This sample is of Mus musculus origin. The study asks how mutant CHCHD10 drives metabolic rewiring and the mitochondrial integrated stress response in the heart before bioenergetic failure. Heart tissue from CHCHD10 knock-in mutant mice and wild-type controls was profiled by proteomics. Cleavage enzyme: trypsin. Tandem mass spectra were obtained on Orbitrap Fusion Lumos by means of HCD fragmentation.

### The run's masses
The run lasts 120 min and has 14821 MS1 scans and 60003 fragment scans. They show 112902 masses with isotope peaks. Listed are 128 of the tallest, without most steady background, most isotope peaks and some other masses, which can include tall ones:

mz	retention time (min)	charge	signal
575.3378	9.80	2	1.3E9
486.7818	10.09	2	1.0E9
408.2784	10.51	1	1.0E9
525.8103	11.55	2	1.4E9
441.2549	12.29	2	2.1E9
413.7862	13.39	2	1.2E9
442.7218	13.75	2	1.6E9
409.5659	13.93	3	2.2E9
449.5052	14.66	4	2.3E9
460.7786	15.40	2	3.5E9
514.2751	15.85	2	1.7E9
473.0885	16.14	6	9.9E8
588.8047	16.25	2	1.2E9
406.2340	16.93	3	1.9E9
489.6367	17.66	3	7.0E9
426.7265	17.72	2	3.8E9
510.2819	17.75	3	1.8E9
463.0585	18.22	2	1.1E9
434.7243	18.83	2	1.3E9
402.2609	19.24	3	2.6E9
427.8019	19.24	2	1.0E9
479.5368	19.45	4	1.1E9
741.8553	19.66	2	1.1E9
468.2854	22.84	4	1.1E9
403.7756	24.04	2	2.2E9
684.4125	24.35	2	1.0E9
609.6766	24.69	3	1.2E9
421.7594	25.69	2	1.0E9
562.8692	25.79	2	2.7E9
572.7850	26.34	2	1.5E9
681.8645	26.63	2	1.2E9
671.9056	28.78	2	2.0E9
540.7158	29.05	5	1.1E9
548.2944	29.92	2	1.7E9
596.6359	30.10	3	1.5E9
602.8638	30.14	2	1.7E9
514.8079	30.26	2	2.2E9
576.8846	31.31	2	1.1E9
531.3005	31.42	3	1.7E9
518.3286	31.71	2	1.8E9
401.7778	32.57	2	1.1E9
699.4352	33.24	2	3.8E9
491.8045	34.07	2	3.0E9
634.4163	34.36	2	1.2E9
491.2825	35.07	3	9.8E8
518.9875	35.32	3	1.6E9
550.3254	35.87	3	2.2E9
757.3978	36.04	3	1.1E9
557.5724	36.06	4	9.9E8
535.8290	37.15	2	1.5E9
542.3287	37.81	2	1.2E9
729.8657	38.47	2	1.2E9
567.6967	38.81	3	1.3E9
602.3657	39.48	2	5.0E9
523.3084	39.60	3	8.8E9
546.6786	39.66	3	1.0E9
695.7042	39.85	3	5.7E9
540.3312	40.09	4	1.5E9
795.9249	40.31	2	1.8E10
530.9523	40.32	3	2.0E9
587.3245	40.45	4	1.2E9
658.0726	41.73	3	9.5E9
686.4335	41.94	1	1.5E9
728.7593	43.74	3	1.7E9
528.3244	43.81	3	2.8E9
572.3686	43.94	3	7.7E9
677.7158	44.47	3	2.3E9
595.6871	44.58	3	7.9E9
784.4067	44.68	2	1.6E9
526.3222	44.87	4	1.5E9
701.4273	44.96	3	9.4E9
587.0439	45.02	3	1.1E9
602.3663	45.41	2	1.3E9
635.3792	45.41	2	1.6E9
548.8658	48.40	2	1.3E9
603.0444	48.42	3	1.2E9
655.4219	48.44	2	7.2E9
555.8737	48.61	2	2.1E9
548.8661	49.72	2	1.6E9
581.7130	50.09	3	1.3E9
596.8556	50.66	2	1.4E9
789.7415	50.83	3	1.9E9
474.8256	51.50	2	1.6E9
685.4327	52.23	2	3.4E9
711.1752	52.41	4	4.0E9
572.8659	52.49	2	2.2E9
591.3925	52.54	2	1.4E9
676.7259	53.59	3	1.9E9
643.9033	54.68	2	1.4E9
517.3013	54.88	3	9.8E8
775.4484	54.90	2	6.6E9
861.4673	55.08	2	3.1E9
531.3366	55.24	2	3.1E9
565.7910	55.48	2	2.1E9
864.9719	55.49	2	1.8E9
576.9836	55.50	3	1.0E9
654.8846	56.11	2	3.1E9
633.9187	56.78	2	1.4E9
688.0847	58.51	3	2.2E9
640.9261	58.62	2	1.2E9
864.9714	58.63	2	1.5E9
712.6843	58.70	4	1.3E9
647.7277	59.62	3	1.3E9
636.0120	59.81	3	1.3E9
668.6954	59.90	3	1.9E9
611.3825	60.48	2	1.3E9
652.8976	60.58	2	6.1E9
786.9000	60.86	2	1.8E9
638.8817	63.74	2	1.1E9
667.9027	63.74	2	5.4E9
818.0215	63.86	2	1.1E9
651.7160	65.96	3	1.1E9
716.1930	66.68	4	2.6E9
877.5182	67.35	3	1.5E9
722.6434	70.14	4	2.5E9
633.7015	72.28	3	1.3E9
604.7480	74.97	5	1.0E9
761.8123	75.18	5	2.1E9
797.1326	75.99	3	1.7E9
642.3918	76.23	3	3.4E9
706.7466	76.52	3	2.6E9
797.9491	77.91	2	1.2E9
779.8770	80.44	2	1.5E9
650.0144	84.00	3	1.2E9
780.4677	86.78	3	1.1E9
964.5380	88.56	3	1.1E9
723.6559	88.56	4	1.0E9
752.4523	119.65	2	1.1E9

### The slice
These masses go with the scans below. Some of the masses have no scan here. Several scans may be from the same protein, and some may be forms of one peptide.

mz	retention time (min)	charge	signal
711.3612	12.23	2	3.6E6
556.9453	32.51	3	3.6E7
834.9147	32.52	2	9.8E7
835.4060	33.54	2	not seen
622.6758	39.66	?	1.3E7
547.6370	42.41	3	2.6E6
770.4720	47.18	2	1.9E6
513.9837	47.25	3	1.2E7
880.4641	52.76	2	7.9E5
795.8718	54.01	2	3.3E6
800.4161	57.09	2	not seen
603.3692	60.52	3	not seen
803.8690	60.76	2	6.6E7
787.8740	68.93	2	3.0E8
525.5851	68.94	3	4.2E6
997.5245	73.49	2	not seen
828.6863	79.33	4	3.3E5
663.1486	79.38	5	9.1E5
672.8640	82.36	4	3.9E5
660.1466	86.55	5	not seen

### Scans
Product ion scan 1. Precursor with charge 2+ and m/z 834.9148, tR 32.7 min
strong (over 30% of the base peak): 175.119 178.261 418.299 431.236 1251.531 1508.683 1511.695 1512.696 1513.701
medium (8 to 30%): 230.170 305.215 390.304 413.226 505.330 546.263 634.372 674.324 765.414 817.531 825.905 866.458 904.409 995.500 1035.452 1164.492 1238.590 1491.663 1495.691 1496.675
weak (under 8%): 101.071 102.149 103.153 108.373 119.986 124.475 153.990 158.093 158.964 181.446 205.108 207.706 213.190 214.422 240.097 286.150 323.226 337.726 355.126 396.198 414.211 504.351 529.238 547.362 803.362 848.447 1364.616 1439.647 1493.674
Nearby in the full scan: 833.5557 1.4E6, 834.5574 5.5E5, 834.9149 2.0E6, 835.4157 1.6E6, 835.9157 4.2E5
Fragment annotation: 101.07 = imm Q, 158.09 = y1-NH3, 175.12 = y1, 286.15 = y2-NH3, 305.22 = cleaved tag, 390.30 = a1, 413.23 = y3-H2O, 414.21 = y3-NH3, 418.30 = b1, 431.24 = y3, 505.33 = b2, 529.24 = y4-NH3, 546.26 = y4, 634.37 = b3, 674.32 = y5, 765.41 = b4, 803.36 = y6, 825.91 = parent-H2O++, 848.45 = b5-H2O, 866.46 = b5, 904.41 = y7, 995.50 = b6, 1035.45 = y8, 1164.49 = y9, 1238.59 = b8, 1251.53 = y10
Rank 1: (tmtpro)-LSEMTEQDQQR
Probability correct: 99%
Source protein: Creatine kinase S-type, mitochondrial (Ckmt2, Q6P8J7)

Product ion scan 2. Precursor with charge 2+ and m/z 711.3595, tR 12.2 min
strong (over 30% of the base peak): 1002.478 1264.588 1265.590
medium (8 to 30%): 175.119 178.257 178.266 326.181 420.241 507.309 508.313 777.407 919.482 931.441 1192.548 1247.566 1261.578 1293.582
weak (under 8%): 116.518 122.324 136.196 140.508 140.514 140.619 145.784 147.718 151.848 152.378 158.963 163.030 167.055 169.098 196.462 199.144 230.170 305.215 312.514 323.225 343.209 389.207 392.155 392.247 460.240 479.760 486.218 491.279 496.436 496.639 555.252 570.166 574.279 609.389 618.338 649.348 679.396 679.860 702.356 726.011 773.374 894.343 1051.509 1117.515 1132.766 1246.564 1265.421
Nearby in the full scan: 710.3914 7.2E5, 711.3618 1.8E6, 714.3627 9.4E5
Fragment annotation: 175.12 = y1, 305.22 = cleaved tag, 326.18 = y3-NH3, 343.21 = y3, 392.25 = a1, 420.24 = b1, 486.22 = y4-NH3, 491.28 = b2, 574.28 = y5, 649.35 = b4, 702.36 = parent-H2O++, 773.37 = y7, 777.41 = b5, 919.48 = b7, 931.44 = y9, 1002.48 = y10
Rank 1: (tmtpro)-DASAQAAC(cam)PAR
Probability correct: 99%
Source protein: Fibroleukin (Fgl2, P12804)

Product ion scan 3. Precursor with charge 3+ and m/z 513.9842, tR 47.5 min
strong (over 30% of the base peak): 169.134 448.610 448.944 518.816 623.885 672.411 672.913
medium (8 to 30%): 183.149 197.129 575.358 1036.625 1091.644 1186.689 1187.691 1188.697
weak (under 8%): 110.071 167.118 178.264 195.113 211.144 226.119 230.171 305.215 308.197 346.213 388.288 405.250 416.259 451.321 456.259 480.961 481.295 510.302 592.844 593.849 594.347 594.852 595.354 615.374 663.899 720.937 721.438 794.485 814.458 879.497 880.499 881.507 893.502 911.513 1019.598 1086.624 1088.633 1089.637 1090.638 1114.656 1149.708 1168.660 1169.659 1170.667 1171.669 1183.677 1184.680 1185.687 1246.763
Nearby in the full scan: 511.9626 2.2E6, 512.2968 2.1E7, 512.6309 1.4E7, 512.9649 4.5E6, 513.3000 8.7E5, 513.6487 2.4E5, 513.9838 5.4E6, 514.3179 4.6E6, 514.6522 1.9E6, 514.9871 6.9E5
Fragment annotation: 167.12 = internal-PP-CO, 169.13 = a2, 183.15 = internal-PL-CO, 195.11 = internal-PP, 197.13 = b2, 211.14 = internal-PL, 226.12 = internal-PQ, 305.22 = cleaved tag, 308.20 = internal-PPL, 405.25 = internal-PPPL, 416.26 = y8+++, 448.61 = y9+++, 448.94 = y9+++ isotope, 451.32 = y1, 480.96 = y10+++, 481.30 = y10+++ isotope, 510.30 = y6-NH3++, 518.82 = y6++, 575.36 = y7++, 615.37 = y8-NH3++, 623.89 = y8++, 663.90 = y9-NH3++, 672.41 = y9++, 672.91 = y9++ isotope, 720.94 = y10++, 721.44 = y10++ isotope, 794.49 = y4-NH3, 1019.60 = y6-NH3, 1036.63 = y6, 1149.71 = y7, 1246.76 = y8
Rank 1: VPPPLPQFGRK(tmtpro)
Probability correct: 99%
Source protein: Creatine kinase S-type, mitochondrial (Ckmt2, Q6P8J7)

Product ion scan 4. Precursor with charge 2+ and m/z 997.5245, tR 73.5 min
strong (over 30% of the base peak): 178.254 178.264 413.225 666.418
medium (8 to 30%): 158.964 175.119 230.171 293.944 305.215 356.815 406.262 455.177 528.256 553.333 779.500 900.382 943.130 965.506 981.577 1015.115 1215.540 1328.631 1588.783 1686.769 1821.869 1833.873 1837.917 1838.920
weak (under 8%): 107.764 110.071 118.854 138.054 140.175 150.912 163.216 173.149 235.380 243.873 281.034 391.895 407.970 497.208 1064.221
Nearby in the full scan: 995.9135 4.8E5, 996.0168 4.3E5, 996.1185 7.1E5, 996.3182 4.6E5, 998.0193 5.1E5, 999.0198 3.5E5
Fragment annotation: 110.07 = imm H, 175.12 = y1, 305.22 = cleaved tag, 406.26 = b1, 413.23 = y3, 528.26 = y4, 553.33 = b2, 666.42 = b3, 779.50 = b4, 900.38 = y7, 981.58 = b5, 1215.54 = y9, 1328.63 = y10, 1588.78 = y12
Rank 1: (tmtpro)-TFLIW(ox)INEEDHTR
Probability correct: 90%
Source protein: Creatine kinase S-type, mitochondrial (Ckmt2, Q6P8J7)

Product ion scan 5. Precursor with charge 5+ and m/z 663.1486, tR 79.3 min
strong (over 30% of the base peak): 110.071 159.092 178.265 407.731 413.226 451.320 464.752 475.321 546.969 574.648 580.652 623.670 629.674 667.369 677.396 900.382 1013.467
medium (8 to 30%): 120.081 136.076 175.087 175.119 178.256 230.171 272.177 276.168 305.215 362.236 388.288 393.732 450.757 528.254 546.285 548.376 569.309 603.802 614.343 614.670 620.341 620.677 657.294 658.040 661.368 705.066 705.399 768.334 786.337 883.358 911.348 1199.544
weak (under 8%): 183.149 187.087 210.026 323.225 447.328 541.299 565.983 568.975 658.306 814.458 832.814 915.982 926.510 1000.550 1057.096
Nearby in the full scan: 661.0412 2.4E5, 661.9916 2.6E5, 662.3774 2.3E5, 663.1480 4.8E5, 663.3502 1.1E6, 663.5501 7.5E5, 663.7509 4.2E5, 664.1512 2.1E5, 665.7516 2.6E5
Relative to scan 4, the neutral mass is about 1317.67 Da heavier. Shared peaks include that scan's y1, y3, y4 and y7.
Fragment annotation: 110.07 = imm H, 120.08 = imm F, 136.08 = imm Y, 159.09 = imm W, 175.12 = y1, 276.17 = y2, 305.22 = cleaved tag, 362.24 = b1, 407.73 = b4++, 413.23 = y3, 447.33 = a2, 464.75 = b5++, 475.32 = b2, 528.25 = y4, 546.29 = b6++, 546.97 = b8+++, 580.65 = b9+++, 603.80 = b7++, 629.67 = b10+++, 657.29 = y5, 667.37 = b11+++, 677.40 = b3, 705.07 = b12+++, 705.40 = b12+++ isotope, 768.33 = y6-H2O, 786.34 = y6, 814.46 = b4, 883.36 = y7-NH3, 900.38 = y7, 1000.55 = b11++, 1013.47 = y8, 1057.10 = b12++, 1199.54 = y9
Rank 1: (tmtpro)-GIW(ox)HNYDK(tmtpro)TFLIWINEEDHTR
Probability correct: 90%
Source protein: Creatine kinase S-type, mitochondrial (Ckmt2, Q6P8J7)

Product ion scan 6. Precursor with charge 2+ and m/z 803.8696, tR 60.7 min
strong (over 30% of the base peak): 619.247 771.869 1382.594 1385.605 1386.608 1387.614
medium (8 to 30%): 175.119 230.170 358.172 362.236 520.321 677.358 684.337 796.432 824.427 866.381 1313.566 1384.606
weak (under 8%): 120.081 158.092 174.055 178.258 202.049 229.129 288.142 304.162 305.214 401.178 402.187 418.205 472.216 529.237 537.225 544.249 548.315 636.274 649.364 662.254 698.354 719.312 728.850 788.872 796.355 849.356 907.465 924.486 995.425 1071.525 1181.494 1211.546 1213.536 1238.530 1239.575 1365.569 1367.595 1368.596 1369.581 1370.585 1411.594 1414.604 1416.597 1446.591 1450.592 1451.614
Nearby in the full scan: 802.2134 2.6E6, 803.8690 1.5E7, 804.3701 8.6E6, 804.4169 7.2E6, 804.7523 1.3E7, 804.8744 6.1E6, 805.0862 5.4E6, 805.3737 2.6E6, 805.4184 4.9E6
Fragment annotation: 120.08 = imm F, 158.09 = y1-NH3, 175.12 = y1, 304.16 = y2, 305.21 = cleaved tag, 362.24 = b1, 401.18 = y3-NH3, 418.21 = y3, 520.32 = a2, 548.32 = b2, 619.25 = y4-NH3, 636.27 = y4, 649.36 = a3, 677.36 = b3, 719.31 = y5-CH4SO, 771.87 = parent-CH4SO++, 796.43 = a4, 824.43 = b4, 866.38 = y6-CH4SO, 907.47 = b5-CH4SO, 995.43 = y7-CH4SO, 1181.49 = y8-CH4SO, 1239.58 = b7-CH4SO, 1414.60 = b8-H2O
Rank 1: (tmtpro)-GWEFM(ox)W(diox)NER
Probability correct: 90%
Source protein: Creatine kinase S-type, mitochondrial (Ckmt2, Q6P8J7) (or a close relative)

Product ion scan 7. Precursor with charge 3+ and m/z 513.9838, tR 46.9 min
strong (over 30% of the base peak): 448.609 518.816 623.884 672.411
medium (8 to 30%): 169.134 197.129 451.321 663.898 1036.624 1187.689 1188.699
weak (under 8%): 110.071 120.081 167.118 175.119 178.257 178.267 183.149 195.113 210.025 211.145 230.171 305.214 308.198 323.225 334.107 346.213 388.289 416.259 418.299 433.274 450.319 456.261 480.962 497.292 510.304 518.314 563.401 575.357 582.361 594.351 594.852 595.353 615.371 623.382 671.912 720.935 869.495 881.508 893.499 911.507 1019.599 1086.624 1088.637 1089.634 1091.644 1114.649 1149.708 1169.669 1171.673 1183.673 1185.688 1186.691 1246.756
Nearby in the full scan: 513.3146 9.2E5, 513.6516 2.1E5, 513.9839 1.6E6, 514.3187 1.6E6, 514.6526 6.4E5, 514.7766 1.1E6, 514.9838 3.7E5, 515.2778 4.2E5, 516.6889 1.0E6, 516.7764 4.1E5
The same precursor as scan 3. Recurring here: scan 3's y7++, y8, y8++, y8+++, y9++, y9+++, y10++ and y10+++.
Fragment annotation: 120.08 = imm F, 167.12 = internal-PP-CO, 169.13 = a2, 183.15 = internal-PL-CO, 195.11 = internal-PP, 197.13 = b2, 211.15 = internal-PL, 305.21 = cleaved tag, 308.20 = internal-PPL, 416.26 = y8+++, 448.61 = y9+++, 451.32 = y1, 480.96 = y10+++, 510.30 = y6-NH3++, 518.82 = y6++, 575.36 = y7++, 615.37 = y8-NH3++, 623.88 = y8++, 663.90 = y9-NH3++, 672.41 = y9++, 720.94 = y10++, 1019.60 = y6-NH3, 1036.62 = y6, 1149.71 = y7, 1246.76 = y8
Rank 1: VPPPLPQFGRK(tmtpro)
Probability correct: 99%
Source protein: Creatine kinase S-type, mitochondrial (Ckmt2, Q6P8J7)

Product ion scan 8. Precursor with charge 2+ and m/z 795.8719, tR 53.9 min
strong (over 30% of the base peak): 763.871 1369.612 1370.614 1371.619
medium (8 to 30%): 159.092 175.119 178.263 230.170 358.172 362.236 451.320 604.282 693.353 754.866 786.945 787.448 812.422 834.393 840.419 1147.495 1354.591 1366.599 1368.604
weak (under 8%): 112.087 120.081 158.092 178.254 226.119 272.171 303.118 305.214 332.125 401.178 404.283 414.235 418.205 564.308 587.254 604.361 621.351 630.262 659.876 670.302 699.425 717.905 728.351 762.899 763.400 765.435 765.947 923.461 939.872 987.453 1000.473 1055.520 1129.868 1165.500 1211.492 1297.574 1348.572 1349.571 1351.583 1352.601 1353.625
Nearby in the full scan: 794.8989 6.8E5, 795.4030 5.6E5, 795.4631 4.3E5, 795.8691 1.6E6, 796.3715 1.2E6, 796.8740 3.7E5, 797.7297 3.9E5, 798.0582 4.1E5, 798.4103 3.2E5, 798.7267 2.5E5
Relative to scan 6, this peptide measures about 16.00 Da lighter. Recurring here: scan 6's b1, y1 and y3.
Fragment annotation: 112.09 = imm R-NH3, 120.08 = imm F, 158.09 = y1-NH3, 159.09 = imm W, 175.12 = y1, 305.21 = cleaved tag, 362.24 = b1, 401.18 = y3-NH3, 418.21 = y3, 564.31 = b2, 587.25 = y4-NH3, 604.28 = y4, 693.35 = b3, 763.87 = parent-CH4SO++, 812.42 = a4, 834.39 = y6-CH4SO, 840.42 = b4, 923.46 = b5-CH4SO, 987.45 = b5, 1165.50 = y8-CH4SO, 1211.49 = y8-H2O
Rank 1: (tmtpro)-GW(ox)EFM(ox)WNER
Probability correct: 90%
Source protein: Creatine kinase S-type, mitochondrial (Ckmt2, Q6P8J7) (or a close relative)

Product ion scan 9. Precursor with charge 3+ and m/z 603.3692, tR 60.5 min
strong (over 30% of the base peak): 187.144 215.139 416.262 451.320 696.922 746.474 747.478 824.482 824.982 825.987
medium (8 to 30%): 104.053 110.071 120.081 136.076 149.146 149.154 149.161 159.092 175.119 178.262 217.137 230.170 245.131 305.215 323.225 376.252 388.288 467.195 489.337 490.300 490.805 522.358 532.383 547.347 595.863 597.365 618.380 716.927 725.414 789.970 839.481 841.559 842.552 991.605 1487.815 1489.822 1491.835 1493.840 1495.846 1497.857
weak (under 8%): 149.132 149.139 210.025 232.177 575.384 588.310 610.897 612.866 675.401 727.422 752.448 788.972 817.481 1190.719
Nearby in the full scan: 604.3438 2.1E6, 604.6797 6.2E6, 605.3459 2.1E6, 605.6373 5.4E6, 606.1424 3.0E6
Fragment annotation: 175.12 = y1, 305.22 = cleaved tag, 376.25 = b1, 416.26 = y4, 489.34 = b2, 588.31 = y6, 595.86 = y9++, 597.37 = parent-H2O+++, 610.90 = b6++, 618.38 = b3, 675.40 = b4, 696.92 = b8++, 716.93 = y11++, 1190.72 = y9
Rank 1: (tmtpro)-ALEGLK(tmtpro)GDLAGR
Probability correct: 99%
Source protein: Creatine kinase S-type, mitochondrial (Ckmt2, Q6P8J7)

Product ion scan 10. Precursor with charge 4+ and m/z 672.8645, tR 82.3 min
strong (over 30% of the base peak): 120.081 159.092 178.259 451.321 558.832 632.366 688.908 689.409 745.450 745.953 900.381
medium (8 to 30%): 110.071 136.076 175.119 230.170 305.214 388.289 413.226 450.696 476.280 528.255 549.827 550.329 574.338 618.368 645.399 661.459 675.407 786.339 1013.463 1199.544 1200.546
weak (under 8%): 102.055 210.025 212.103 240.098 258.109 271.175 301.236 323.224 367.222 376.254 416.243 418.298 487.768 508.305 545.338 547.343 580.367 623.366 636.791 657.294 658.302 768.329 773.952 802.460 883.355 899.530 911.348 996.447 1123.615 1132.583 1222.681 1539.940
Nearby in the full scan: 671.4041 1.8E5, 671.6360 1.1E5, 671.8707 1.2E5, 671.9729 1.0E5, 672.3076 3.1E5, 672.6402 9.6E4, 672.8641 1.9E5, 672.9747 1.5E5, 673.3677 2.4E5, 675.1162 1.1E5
Against scan 5, the neutral mass is about 623.28 Da lighter. The peaks in common include scan 5's y1, y3, y4, y5, y6, y7, y8 and y9. Shifted by that mass, divided by the ion's charge: scan 5's b11++ to 688.91 (b6++ here), b12++ to 745.45 (b7++ here).
Fragment annotation: 102.06 = imm E, 110.07 = imm H, 120.08 = imm F, 136.08 = imm Y, 159.09 = imm W, 175.12 = y1, 305.21 = cleaved tag, 413.23 = y3, 450.70 = y7++, 508.31 = b3++, 528.26 = y4, 549.83 = b4-H2O++, 550.33 = b4-H2O++ isotope, 558.83 = b4++, 623.37 = b5-H2O++, 632.37 = b5++, 657.29 = y5, 688.91 = b6++, 689.41 = b6++ isotope, 745.45 = b7++, 745.95 = b7++ isotope, 768.33 = y6-H2O, 786.34 = y6, 883.36 = y7-NH3, 900.38 = y7, 996.45 = y8-NH3, 1013.46 = y8, 1199.54 = y9, 1200.55 = y9 isotope
Rank 1: (tmtpro)-YDK(tmtpro)TFLIWINEEDHTR
Probability correct: 99%
Source protein: Creatine kinase S-type, mitochondrial (Ckmt2, Q6P8J7)

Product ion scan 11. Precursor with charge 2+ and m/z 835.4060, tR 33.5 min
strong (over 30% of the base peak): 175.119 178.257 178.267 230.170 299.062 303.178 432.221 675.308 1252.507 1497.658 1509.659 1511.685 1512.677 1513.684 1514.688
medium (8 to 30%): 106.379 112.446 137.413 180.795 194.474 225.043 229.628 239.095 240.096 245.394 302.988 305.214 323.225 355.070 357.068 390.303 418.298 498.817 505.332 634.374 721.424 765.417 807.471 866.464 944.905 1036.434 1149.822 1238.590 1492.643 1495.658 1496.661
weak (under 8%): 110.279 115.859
Against scan 1, this peptide measures about 0.98 Da heavier. The peaks in common include that scan's b1, b2, b3, b4, b5, b8 and y1. Shifted by that mass: that scan's y3 to 432.22, y5 to 675.31, y8 to 1036.43, y10 to 1252.51.
Fragment annotation: 175.12 = y1, 303.18 = y2, 305.21 = cleaved tag, 390.30 = a1, 418.30 = b1, 432.22 = y3, 505.33 = b2, 634.37 = b3, 675.31 = y5, 765.42 = b4, 866.46 = b5, 1036.43 = y8, 1238.59 = b8, 1252.51 = y10
Rank 1: (tmtpro)-LSEMTEQDQ(deam)QR
Probability correct: 90%
Lower-ranked matches: (tmtpro)-LSEMTEQDQQ(deam)R 5%
Source protein: Creatine kinase S-type, mitochondrial (Ckmt2, Q6P8J7)

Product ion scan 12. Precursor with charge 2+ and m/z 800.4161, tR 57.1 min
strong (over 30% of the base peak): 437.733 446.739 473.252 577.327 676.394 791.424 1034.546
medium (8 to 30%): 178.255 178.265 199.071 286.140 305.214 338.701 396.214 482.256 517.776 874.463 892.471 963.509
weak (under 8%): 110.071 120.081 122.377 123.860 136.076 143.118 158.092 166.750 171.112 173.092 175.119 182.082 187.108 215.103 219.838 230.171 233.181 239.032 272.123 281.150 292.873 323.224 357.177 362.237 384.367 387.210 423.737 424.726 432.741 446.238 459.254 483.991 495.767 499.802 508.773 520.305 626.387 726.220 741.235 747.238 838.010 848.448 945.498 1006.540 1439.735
Fragment annotation: 136.08 = imm Y, 182.08 = y1, 272.12 = internal-GVD, 281.15 = y2, 286.14 = internal-VAD, 305.21 = cleaved tag, 357.18 = internal-AVAD, 362.24 = b1, 520.31 = b3, 577.33 = b4, 676.39 = b5, 791.42 = b6, 874.46 = b7-H2O, 892.47 = b7, 945.50 = b8-H2O, 963.51 = b8, 1034.55 = b9
Rank 1: (tmtpro)-GTGGVDTAAVADVY
Probability correct: 99%
Source protein: Creatine kinase S-type, mitochondrial (Ckmt2, Q6P8J7)

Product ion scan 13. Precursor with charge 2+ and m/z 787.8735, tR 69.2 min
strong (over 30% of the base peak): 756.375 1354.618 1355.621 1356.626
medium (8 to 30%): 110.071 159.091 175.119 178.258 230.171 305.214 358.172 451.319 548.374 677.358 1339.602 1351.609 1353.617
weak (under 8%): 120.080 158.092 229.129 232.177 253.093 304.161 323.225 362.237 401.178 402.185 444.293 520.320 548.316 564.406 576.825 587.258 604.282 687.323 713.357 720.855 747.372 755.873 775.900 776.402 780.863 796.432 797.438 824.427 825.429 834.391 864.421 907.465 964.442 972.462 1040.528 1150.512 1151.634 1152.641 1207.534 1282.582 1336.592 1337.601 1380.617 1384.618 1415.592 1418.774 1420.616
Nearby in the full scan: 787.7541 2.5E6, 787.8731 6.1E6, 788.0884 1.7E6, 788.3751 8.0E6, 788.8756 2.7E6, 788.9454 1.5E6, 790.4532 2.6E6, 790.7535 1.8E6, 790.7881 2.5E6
Compared with scan 8, this peptide measures about 16.00 Da lighter. Recurring here: scan 8's b1, y1 and y4. Shifted by that mass: that scan's b2 to 548.32, b3 to 677.36, b4 to 824.43.
Fragment annotation: 120.08 = imm F, 158.09 = y1-NH3, 159.09 = imm W, 175.12 = y1, 304.16 = y2, 305.21 = cleaved tag, 362.24 = b1, 401.18 = y3-NH3, 520.32 = a2, 548.32 = b2, 587.26 = y4-NH3, 604.28 = y4, 677.36 = b3, 687.32 = y5-CH4SO, 755.87 = parent-CH4SO++, 796.43 = a4, 797.44 = a4 isotope, 824.43 = b4, 834.39 = y6-CH4SO, 907.47 = b5-CH4SO
Rank 1: (tmtpro)-GWEFM(ox)WNER
Probability correct: 90%
Source protein: Creatine kinase S-type, mitochondrial (Ckmt2, Q6P8J7) (or a close relative)

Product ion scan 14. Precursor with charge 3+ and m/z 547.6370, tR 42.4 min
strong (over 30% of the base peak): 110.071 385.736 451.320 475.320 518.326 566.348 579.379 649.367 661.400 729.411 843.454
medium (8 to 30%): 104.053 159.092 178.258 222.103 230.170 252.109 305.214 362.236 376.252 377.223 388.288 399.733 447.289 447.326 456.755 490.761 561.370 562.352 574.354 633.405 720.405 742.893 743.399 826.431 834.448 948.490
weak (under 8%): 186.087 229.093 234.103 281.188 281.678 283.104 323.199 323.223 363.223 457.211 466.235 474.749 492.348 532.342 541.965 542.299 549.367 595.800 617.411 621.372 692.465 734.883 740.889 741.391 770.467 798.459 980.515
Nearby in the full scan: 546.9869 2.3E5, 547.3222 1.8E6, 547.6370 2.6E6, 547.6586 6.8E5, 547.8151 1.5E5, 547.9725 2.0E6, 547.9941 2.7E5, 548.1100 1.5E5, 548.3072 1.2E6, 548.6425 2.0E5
Fragment annotation: 110.07 = imm H, 159.09 = imm W, 252.11 = internal-HN, 305.21 = cleaved tag, 362.24 = b1, 399.73 = b4++, 447.33 = a2, 451.32 = y1, 456.76 = b5++, 475.32 = b2, 490.76 = y5++, 541.97 = parent-NH3+++, 542.30 = parent-NH3+++ isotope, 566.35 = y2, 595.80 = b7++, 633.41 = a3, 661.40 = b3, 729.41 = y3, 770.47 = a4, 798.46 = b4, 826.43 = y4-NH3, 843.45 = y4, 980.52 = y5
Rank 1: (tmtpro)-GIWHNYDK(tmtpro)
Probability correct: 90%
Source protein: Creatine kinase S-type, mitochondrial (Ckmt2, Q6P8J7)
Probably mixed in: (tmtpro)-AAAMANNLQK(tmtpro), charge 3, m/z 547.32; its peaks: 447.29 = b2, 518.33 = b3, 579.38 = y2, 649.37 = b4, 692.47 = y3, 720.41 = b5, 834.45 = b6, 948.49 = b7

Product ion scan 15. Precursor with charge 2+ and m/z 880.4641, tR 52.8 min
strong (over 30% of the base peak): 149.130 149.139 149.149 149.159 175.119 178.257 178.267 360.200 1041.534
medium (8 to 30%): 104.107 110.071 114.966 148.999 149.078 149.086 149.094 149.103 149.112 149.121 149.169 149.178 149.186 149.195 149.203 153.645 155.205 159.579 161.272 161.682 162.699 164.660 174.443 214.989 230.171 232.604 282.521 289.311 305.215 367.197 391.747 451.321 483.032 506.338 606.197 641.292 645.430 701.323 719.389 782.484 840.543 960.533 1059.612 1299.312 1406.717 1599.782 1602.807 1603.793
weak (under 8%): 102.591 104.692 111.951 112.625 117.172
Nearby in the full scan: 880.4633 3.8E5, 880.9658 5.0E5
Fragment annotation: 175.12 = y1, 305.22 = cleaved tag, 360.20 = y3, 701.32 = y6, 719.39 = b4, 960.53 = b6, 1041.53 = y9, 1059.61 = b7
Rank 1: (tmtpro)-EGLDLQVPEDANR
Probability correct: 90%
Source protein: Calsyntenin-1 (Clstn1, Q9EPL2)

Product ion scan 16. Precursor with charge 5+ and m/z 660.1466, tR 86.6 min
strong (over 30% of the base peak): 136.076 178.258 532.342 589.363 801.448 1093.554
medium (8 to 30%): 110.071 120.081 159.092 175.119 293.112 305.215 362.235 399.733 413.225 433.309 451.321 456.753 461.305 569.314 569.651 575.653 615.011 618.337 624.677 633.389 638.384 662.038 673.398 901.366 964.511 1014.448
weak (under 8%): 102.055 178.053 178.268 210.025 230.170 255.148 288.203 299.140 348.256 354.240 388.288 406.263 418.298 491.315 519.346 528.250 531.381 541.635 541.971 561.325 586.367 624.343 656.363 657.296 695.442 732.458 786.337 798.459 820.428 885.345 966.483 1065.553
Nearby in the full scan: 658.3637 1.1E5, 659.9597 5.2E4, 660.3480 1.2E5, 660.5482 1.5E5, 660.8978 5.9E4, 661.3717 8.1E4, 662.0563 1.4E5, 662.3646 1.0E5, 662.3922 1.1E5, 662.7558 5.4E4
Against scan 5, the neutral mass is about 15.01 Da lighter. Shared peaks include that scan's b1, y1, y3, y4, y5 and y6.
Fragment annotation: 102.06 = imm E, 110.07 = imm H, 120.08 = imm F, 136.08 = imm Y, 159.09 = imm W, 175.12 = y1, 305.22 = cleaved tag, 362.24 = b1, 399.73 = b4++, 413.23 = y3, 456.75 = b5++, 528.25 = y4, 541.64 = b8+++, 541.97 = b8+++ isotope, 624.34 = b10+++, 624.68 = b10+++ isotope, 657.30 = y5, 662.04 = b11+++, 786.34 = y6, 798.46 = b4, 901.37 = y7, 1014.45 = y8
Rank 1: (tmtpro)-GIWHNYDK(tmtpro)TFLIWIN(deam)EEDHTR
Probability correct: 99%
Source protein: Creatine kinase S-type, mitochondrial (Ckmt2, Q6P8J7)

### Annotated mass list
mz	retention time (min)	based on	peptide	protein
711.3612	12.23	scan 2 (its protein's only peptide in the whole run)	(tmtpro)-DASAQAAC(cam)PAR	Fgl2 (rests on one peptide)
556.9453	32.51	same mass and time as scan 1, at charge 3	(tmtpro)-LSEMTEQDQQR	Ckmt2
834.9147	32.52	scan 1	(tmtpro)-LSEMTEQDQQR	Ckmt2
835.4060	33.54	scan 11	(tmtpro)-LSEMTEQDQ(deam)QR (site uncertain)	Ckmt2
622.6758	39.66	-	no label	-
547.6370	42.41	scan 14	(tmtpro)-GIWHNYDK(tmtpro)	Ckmt2
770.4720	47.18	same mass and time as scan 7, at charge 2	VPPPLPQFGRK(tmtpro)	Ckmt2
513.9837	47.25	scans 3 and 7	VPPPLPQFGRK(tmtpro)	Ckmt2
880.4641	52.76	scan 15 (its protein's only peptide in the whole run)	(tmtpro)-EGLDLQVPEDANR	Clstn1 (rests on one peptide)
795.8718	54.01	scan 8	(tmtpro)-GW(ox)EFM(ox)WNER	Ckmt2 (or a close relative)
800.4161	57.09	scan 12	(tmtpro)-GTGGVDTAAVADVY	Ckmt2
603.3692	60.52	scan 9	(tmtpro)-ALEGLK(tmtpro)GDLAGR	Ckmt2
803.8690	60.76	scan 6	(tmtpro)-GWEFM(ox)W(diox)NER	Ckmt2 (or a close relative)
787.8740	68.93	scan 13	(tmtpro)-GWEFM(ox)WNER	Ckmt2 (or a close relative)
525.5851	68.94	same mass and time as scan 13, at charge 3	(tmtpro)-GWEFM(ox)WNER	Ckmt2 (or a close relative)
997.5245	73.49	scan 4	(tmtpro)-TFLIW(ox)INEEDHTR	Ckmt2
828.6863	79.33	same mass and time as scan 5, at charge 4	(tmtpro)-GIW(ox)HNYDK(tmtpro)TFLIWINEEDHTR	Ckmt2
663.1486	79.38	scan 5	(tmtpro)-GIW(ox)HNYDK(tmtpro)TFLIWINEEDHTR	Ckmt2
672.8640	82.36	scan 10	(tmtpro)-YDK(tmtpro)TFLIWINEEDHTR	Ckmt2
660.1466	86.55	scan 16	(tmtpro)-GIWHNYDK(tmtpro)TFLIWIN(deam)EEDHTR	Ckmt2

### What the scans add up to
- Scans 1, 3, 4, 5, 6, 7, 8, 9, 10, 11, 12, 13, 14 and 16: 9 peptides of Creatine kinase S-type, mitochondrial (Ckmt2, Q6P8J7). These scans cover residues 195-206, 210-220, 250-270, 302-310, 355-368 and 409-419 of its 419 residues. 1 of the peptides could also come from a close relative.